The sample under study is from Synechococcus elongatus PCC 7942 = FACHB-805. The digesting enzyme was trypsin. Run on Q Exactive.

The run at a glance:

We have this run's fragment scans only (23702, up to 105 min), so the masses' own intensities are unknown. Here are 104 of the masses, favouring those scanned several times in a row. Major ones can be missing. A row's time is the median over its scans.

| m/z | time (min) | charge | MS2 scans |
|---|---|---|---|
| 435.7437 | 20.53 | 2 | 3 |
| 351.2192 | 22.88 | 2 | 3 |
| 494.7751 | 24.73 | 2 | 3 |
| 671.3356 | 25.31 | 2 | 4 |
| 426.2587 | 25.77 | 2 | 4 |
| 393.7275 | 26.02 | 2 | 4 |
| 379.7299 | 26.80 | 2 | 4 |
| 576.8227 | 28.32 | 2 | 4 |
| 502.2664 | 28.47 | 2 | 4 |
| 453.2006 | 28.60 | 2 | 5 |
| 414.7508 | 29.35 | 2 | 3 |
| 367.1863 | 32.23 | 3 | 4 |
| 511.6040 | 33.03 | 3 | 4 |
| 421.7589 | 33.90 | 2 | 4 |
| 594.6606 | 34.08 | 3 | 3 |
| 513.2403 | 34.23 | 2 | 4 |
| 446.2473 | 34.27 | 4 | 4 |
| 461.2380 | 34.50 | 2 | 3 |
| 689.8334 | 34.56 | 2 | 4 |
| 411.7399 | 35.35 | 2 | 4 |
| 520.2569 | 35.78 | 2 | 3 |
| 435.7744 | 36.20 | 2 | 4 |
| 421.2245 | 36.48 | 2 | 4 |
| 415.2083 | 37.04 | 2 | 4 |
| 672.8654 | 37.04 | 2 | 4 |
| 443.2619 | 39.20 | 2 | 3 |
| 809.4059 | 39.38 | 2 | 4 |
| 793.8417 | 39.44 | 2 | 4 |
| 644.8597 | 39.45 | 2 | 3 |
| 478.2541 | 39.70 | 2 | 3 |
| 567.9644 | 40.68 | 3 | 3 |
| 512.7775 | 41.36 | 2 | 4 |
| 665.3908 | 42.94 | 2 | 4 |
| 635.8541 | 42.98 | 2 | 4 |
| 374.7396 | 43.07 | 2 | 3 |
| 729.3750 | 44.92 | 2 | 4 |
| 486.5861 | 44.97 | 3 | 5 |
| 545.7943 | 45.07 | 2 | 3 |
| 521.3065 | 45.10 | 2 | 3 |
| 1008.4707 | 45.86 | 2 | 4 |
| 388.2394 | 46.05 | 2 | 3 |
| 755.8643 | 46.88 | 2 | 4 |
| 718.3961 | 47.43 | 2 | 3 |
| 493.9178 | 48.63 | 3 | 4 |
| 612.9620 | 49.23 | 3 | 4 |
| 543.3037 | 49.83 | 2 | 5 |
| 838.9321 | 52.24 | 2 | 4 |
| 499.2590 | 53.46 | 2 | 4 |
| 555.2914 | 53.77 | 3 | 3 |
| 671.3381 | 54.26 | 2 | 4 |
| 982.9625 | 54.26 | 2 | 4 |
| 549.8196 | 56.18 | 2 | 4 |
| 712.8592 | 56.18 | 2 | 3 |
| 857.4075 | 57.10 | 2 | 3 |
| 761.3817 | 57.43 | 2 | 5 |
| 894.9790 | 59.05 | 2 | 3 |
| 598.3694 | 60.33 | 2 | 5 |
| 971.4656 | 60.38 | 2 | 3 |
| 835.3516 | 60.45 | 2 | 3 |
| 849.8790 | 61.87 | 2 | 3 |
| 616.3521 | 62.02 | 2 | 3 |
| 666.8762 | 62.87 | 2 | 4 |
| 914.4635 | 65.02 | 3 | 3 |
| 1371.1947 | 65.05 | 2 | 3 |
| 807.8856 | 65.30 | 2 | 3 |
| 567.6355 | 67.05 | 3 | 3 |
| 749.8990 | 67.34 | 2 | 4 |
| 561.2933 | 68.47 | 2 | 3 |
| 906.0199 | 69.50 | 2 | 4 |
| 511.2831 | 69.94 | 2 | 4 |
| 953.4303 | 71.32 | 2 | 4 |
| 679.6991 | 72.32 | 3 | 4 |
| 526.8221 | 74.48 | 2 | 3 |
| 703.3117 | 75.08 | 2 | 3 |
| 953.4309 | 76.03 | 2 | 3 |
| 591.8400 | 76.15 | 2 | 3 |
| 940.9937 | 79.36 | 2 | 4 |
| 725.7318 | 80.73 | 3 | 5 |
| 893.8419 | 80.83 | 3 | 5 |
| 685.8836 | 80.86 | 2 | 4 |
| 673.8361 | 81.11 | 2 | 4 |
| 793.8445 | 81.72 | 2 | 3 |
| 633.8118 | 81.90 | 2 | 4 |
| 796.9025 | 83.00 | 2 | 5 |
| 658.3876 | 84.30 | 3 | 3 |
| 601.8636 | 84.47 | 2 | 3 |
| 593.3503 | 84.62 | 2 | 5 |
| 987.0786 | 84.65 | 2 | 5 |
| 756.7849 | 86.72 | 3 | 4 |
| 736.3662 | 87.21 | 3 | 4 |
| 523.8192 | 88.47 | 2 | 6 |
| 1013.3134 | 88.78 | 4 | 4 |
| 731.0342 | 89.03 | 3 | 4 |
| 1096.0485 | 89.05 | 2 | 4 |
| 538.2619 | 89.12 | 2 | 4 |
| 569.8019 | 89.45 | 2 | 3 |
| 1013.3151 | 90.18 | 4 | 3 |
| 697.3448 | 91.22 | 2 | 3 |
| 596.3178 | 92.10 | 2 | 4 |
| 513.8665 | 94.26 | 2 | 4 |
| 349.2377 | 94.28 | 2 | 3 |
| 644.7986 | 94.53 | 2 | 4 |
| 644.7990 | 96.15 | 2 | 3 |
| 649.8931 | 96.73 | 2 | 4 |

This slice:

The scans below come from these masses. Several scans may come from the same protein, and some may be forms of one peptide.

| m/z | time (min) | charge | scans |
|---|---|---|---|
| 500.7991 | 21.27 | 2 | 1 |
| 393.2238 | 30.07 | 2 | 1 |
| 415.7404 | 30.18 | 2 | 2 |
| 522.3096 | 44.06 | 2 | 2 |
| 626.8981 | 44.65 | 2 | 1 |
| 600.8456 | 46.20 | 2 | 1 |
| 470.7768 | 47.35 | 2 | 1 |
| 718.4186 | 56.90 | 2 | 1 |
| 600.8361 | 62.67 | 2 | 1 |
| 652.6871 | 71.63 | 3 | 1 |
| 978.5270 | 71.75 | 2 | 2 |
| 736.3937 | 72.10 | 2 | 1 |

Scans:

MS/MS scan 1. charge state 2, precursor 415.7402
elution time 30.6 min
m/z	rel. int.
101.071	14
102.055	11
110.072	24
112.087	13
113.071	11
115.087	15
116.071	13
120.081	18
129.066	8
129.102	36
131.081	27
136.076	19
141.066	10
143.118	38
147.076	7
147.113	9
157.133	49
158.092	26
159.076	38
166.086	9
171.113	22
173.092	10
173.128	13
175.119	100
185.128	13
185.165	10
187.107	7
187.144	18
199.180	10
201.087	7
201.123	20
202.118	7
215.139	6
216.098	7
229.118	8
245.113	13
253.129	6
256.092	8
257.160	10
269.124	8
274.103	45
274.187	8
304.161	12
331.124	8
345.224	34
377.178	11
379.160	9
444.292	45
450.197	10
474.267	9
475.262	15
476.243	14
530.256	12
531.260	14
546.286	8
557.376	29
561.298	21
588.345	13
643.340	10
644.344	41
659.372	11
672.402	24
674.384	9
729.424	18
Explained peaks:
175.119,y1
274.187,y2
345.224,y3
444.292,y4
557.376,y5
672.402,y6
729.424,y7
159.076,b2
274.103,b3
158.092,y1-NH3
257.160,y2-NH3
141.066,b2-H2O
256.092,b3-H2O
131.081,a2
112.087,R-NH3 immonium
First choice: TGDLVAVR
Probability: 99%

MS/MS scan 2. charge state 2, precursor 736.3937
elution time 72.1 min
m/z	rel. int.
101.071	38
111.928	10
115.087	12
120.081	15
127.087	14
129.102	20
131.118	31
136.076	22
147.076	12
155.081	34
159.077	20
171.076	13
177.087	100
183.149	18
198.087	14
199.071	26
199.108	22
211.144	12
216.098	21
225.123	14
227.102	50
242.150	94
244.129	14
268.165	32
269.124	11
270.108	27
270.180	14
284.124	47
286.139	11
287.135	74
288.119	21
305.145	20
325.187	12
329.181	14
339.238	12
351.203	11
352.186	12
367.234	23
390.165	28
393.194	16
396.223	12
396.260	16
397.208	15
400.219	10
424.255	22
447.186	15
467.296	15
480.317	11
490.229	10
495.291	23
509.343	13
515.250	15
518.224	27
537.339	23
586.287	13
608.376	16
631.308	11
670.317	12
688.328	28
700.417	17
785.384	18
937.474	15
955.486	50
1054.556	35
Explained peaks:
177.087,y2
305.145,y3
268.165,b3
397.208,b4
631.308,b6
688.328,b7
785.384,b8
955.486,b10
1054.556,b11
159.077,y2-H2O
287.135,y3-H2O
288.119,y3-NH3
400.219,y4-H2O
670.317,b7-H2O
937.474,b10-H2O
270.180,int(LGV)
284.124,int(GPE)
325.187,int(GPLG)
329.181,int(LQS)
367.234,int(PLGV)
390.165,int(PEY)
447.186,int(GPEY)
480.317,int(PLGVL)
518.224,int(PEYAG)
608.376,int(PLGVLQ)
101.071,Q immonium
136.076,Y immonium
First choice: IGPEYAGPLGVLQSA
Probability: 99%

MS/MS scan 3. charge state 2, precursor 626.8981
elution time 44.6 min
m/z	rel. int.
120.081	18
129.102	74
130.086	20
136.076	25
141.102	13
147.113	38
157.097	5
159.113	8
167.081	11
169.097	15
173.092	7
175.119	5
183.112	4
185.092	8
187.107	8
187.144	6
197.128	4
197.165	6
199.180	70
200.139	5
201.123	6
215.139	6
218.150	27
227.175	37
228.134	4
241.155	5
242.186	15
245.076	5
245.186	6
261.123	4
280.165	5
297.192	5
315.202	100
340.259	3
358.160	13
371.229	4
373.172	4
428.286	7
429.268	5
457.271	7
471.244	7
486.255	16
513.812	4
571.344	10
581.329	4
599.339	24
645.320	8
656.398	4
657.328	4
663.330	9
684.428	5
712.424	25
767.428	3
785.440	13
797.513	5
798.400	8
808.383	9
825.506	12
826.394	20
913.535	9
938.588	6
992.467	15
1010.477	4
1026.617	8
Explained peaks:
147.113,y1
218.150,y2
315.202,y3
428.286,y4
656.398,y6
785.440,y7
913.535,y8
457.271,y8++
1026.617,y9
513.812,y9++
227.175,b2
340.259,b3
712.424,b6
825.506,b7
938.588,b8
129.102,y1-H2O
130.086,y1-NH3
200.139,y2-H2O
201.123,y2-NH3
297.192,y3-H2O
767.428,y7-H2O
199.180,a2
684.428,a6
797.513,a7
141.102,int(PA-CO)
169.097,int(PA)
242.186,int(LK)
245.076,int(ED)
358.160,int(EDI)
371.229,int(LKE)
373.172,int(KED)
471.244,int(EDII)
486.255,int(LKED)
First choice: LILKEDIIPAK
Probability: 99%

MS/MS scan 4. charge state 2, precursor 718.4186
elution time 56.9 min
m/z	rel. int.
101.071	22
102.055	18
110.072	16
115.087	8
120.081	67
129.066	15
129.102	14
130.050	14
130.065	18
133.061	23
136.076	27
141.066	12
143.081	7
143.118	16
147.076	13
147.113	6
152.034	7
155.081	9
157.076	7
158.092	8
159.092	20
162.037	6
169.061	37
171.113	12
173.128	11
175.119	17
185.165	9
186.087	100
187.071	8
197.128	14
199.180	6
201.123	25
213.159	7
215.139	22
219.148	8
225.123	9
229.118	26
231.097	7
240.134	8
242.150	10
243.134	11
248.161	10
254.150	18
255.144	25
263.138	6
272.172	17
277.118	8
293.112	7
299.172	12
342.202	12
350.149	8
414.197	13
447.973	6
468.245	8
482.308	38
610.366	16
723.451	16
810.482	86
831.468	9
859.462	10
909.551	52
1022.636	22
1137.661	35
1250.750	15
Explained peaks: nothing assigned
First choice: no reliable match

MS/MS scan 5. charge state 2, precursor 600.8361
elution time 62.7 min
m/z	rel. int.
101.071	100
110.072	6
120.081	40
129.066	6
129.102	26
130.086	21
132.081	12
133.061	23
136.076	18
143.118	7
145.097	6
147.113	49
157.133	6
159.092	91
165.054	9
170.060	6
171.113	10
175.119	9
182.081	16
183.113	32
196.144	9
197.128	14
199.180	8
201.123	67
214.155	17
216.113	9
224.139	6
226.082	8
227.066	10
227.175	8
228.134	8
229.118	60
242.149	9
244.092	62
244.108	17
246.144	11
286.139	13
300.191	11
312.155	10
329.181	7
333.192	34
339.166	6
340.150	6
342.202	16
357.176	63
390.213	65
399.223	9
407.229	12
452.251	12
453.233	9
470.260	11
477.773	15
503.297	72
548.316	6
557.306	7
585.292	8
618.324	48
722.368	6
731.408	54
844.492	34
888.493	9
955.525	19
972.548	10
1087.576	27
Explained peaks:
147.113,y1
333.192,y2
390.213,y3
503.297,y4
618.324,y5
731.408,y6
844.492,y7
972.548,y8
1087.576,y9
229.118,b2
357.176,b3
470.260,b4
129.102,y1-H2O
130.086,y1-NH3
955.525,y8-NH3
477.773,y8-H2O++
339.166,b3-H2O
340.150,b3-NH3
452.251,b4-H2O
453.233,b4-NH3
201.123,a2
329.181,a3
143.118,int(LG-CO)
171.113,int(LG)
199.180,int(LL-CO)
214.155,int(QL-CO)
216.113,int(GW-CO)
227.175,int(LL)
242.149,int(QL)
244.092,int(DQ)
244.108,int(GW)
286.139,int(DLG)
342.202,int(LLD)
399.223,int(LDLG)
101.071,Q immonium
159.092,W immonium
First choice: IDQLLDLGWK
Probability: 99%

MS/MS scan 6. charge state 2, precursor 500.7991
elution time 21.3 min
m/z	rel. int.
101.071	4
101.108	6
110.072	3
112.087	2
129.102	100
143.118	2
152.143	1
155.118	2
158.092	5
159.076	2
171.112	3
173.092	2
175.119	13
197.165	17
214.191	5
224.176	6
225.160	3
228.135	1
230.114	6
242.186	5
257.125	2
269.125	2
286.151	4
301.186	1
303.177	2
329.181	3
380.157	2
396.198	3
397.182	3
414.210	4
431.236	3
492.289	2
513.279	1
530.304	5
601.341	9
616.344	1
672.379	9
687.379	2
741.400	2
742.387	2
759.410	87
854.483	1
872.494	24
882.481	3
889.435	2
Explained peaks:
175.119,y1
303.177,y2
431.236,y3
530.304,y4
601.341,y5
672.379,y6
759.410,y7
872.494,y8
242.186,b2
158.092,y1-NH3
286.151,y2-NH3
414.210,y3-NH3
513.279,y4-NH3
741.400,y7-H2O
742.387,y7-NH3
854.483,y8-H2O
224.176,b2-H2O
225.160,b2-NH3
101.108,a1
214.191,a2
492.289,precursor-NH3++
143.118,int(AV-CO)
159.076,int(SA)
171.112,int(AV)
228.135,int(VQ)
230.114,int(SAA)
257.125,int(QQ)
329.181,int(SAAV)
101.071,Q immonium
112.087,R-NH3 immonium
First choice: KISAAVQQR
Probability: 99%

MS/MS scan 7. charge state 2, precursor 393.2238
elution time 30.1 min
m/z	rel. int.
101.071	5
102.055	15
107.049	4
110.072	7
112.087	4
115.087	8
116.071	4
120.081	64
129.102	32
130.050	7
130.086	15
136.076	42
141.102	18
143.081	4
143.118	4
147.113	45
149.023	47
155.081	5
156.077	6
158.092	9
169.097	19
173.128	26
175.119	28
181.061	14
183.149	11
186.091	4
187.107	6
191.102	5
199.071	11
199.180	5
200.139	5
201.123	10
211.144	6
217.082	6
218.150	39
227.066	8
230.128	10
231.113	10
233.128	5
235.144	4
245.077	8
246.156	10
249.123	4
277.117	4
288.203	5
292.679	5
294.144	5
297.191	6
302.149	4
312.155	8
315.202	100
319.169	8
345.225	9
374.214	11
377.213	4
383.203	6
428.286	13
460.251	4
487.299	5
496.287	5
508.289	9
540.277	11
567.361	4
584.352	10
Relative to scan 3, this peptide measures about 467.35 Da lighter. The peaks in common include scan 3's y1, y2, y3 and y4. Moved by the same mass: that scan's b6 to 245.077 (b2 here).
Explained peaks:
147.113,y1
218.150,y2
315.202,y3
428.286,y4
245.077,b2
129.102,y1-H2O
130.086,y1-NH3
200.139,y2-H2O
201.123,y2-NH3
297.191,y3-H2O
227.066,b2-H2O
102.055,a1
217.082,a2
First choice: EDIIPAK
Probability: 90%

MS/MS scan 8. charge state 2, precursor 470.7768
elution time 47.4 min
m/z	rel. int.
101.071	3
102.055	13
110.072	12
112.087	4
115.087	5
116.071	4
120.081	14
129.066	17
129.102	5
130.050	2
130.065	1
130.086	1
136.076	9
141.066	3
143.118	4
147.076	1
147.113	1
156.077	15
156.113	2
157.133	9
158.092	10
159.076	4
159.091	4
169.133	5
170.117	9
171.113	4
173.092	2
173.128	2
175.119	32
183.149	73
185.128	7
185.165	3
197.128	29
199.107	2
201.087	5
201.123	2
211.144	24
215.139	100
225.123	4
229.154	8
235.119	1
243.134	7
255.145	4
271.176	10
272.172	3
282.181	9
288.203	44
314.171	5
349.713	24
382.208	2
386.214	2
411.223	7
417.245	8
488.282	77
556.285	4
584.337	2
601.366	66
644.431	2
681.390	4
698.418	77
Explained peaks:
175.119,y1
288.203,y2
417.245,y3
488.282,y4
601.366,y5
698.418,y6
349.713,y6++
243.134,b2
158.092,y1-NH3
271.176,y2-NH3
584.337,y5-NH3
681.390,y6-NH3
225.123,b2-H2O
102.055,a1
215.139,a2
157.133,int(LA-CO)
173.092,int(AE-CO)
183.149,int(IP-CO)
185.128,int(LA)
201.087,int(AE)
211.144,int(IP)
282.181,int(PLA)
314.171,int(LAE)
411.223,int(PLAE)
112.087,R-NH3 immonium
First choice: EIPLAELR
Probability: 99%

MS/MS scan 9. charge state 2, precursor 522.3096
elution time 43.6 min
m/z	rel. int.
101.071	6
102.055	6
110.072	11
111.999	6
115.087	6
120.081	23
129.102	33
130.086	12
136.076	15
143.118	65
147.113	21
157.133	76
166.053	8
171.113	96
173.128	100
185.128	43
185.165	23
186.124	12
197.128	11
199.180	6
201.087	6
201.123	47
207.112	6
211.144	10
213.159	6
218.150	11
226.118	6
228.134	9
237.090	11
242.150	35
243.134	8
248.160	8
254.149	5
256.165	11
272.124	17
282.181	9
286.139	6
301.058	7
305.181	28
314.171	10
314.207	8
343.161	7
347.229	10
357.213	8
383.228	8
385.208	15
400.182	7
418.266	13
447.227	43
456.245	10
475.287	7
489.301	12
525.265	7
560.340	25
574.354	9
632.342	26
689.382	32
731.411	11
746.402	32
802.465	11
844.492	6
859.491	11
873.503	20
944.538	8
Explained peaks:
147.113,y1
248.160,y2
347.229,y3
475.287,y4
574.354,y5
689.382,y6
746.402,y7
859.491,y8
185.128,b2
129.102,y1-H2O
130.086,y1-NH3
157.133,a2
242.150,int(AIG)
272.124,int(GDV)
286.139,int(IGD)
343.161,int(DVQ)
385.208,int(IGDV)
400.182,int(GDVQ)
101.071,Q immonium
First choice: LAIGDVQVTK
Probability: 99%

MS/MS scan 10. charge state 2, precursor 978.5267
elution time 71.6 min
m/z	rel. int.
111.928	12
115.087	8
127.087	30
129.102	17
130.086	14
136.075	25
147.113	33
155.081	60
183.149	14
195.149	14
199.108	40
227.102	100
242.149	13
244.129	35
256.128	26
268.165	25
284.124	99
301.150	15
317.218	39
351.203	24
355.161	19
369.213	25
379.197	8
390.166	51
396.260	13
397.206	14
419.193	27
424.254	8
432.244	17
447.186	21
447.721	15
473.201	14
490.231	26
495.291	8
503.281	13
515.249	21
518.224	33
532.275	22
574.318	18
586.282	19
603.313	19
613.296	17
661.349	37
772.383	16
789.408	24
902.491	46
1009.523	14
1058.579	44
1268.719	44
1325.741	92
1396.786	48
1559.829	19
Compared with scan 2, the neutral mass is about 484.27 Da heavier. Shared peaks include that scan's b3 and b4. Shifted by that mass: that scan's y2 to 661.349 (y7 here), y3 to 789.408 (y8 here).
Explained peaks:
147.113,y1
317.218,y3
432.244,y4
503.281,y5
574.318,y6
661.349,y7
789.408,y8
902.491,y9
1058.579,y11
1268.719,y13
1325.741,y14
1396.786,y15
1559.829,y16
268.165,b3
397.206,b4
129.102,y1-H2O
130.086,y1-NH3
772.383,y8-NH3
379.197,b4-H2O
613.296,b6-H2O
369.213,a4
127.087,int(GP-CO)
155.081,int(GP)
199.108,int(PE-CO)
227.102,int(PE)
242.149,int(LQ)
284.124,int(GPE)
390.166,int(PEY)
447.186,int(GPEY)
518.224,int(PEYAG)
136.075,Y immonium
First choice: IGPEYAGPLGVLQSAADGLK
Probability: 99%

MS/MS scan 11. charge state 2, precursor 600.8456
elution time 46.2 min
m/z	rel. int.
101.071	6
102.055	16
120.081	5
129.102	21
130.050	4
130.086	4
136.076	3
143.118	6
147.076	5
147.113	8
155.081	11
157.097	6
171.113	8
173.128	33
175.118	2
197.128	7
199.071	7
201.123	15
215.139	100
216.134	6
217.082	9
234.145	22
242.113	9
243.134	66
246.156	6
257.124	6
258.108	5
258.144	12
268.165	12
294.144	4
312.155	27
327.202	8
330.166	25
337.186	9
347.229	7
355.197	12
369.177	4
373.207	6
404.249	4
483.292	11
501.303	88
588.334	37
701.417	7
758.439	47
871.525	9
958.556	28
Explained peaks:
147.113,y1
234.145,y2
347.229,y3
404.249,y4
501.303,y5
588.334,y6
701.417,y7
758.439,y8
871.525,y9
958.556,y10
243.134,b2
330.166,b3
129.102,y1-H2O
130.086,y1-NH3
216.134,y2-H2O
483.292,y5-H2O
312.155,b3-H2O
215.139,a2
143.118,int(LG-CO)
155.081,int(PG)
171.113,int(LG)
173.128,int(SL-CO)
199.071,int(ES-H2O)
201.123,int(SL)
217.082,int(ES)
242.113,int(SPG)
258.144,int(SLG)
268.165,int(PGL)
355.197,int(GLSP)
102.055,E immonium
First choice: LESLGLSPGLSK
Probability: 99%

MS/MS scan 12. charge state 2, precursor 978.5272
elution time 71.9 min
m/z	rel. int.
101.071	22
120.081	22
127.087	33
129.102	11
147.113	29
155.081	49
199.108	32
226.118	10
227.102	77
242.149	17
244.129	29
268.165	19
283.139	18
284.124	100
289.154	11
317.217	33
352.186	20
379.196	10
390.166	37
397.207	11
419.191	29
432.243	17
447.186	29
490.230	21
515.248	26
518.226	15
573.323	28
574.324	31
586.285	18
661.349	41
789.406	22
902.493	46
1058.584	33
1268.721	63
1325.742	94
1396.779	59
The same precursor as scan 10 and at about the same time. Recurring here: that scan's y6, y7, y8, y9, y11, y13, y14 and y15.
Explained peaks:
147.113,y1
317.217,y3
432.243,y4
574.324,y6
661.349,y7
789.406,y8
902.493,y9
1058.584,y11
1268.721,y13
1325.742,y14
1396.779,y15
268.165,b3
397.207,b4
129.102,y1-H2O
379.196,b4-H2O
127.087,int(GP-CO)
155.081,int(GP)
199.108,int(PE-CO)
226.118,int(AGP)
227.102,int(PE)
242.149,int(LQ)
284.124,int(GPE)
390.166,int(PEY)
447.186,int(GPEY)
518.226,int(PEYAG)
101.071,Q immonium
First choice: IGPEYAGPLGVLQSAADGLK
Probability: 99%

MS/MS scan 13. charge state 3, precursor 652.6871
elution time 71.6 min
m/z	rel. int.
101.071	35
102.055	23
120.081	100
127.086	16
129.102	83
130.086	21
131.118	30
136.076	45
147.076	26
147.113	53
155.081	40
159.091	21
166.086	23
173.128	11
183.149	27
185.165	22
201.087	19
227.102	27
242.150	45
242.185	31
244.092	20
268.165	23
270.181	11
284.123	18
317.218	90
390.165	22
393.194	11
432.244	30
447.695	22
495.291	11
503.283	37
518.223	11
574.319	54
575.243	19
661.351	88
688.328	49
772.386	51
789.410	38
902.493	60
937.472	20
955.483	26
Same neutral mass as scan 12, in a different charge state and at about the same time. Recurring here: that scan's b3, y1, y3, y4, y6, y7, y8 and y9.
Explained peaks:
147.113,y1
317.218,y3
432.244,y4
503.283,y5
574.319,y6
661.351,y7
789.410,y8
902.493,y9
268.165,b3
688.328,b7
955.483,b10
129.102,y1-H2O
130.086,y1-NH3
242.185,y2-H2O
772.386,y8-NH3
937.472,b10-H2O
127.086,int(GP-CO)
155.081,int(GP)
227.102,int(PE)
242.150,int(LQ)
244.092,int(ADG)
270.181,int(LGV)
284.123,int(GPE)
390.165,int(PEY)
518.223,int(PEYAG)
101.071,Q immonium
102.055,E immonium
136.076,Y immonium
First choice: IGPEYAGPLGVLQSAADGLK
Probability: 99%

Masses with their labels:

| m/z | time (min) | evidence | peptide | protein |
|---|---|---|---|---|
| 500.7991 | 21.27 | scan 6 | KISAAVQQR | ndhA |
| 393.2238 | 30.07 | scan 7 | EDIIPAK | ndhA |
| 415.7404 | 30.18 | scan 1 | TGDLVAVR | RNA-binding S4 (Q31N36) |
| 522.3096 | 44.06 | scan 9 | LAIGDVQVTK | RNA-binding S4 (Q31N36) |
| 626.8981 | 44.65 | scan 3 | LILKEDIIPAK | ndhA |
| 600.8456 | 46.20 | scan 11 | LESLGLSPGLSK | ndhA |
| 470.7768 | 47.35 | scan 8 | EIPLAELR | RNA-binding S4 (Q31N36) |
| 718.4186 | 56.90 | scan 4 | unknown | - |
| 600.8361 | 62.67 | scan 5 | IDQLLDLGWK | ndhA |
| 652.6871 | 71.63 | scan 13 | IGPEYAGPLGVLQSAADGLK | ndhA |
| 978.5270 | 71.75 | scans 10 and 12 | IGPEYAGPLGVLQSAADGLK | ndhA |
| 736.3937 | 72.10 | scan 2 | IGPEYAGPLGVLQSA | ndhA |

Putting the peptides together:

- Scans 1, 8 and 9: 3 peptides of RNA-binding S4 (Synpcc7942_1503, Q31N36). These scans cover residues 161-168, 226-233 and 238-247 of its 259 residues.
- Scans 2, 3, 5, 6, 7, 10, 11, 12 and 13: 7 peptides of NAD(P)H-quinone oxidoreductase subunit 1 (ndhA, Q31NJ6). These scans cover residues 15-26, 54-93 and 337-346 of its 372 residues.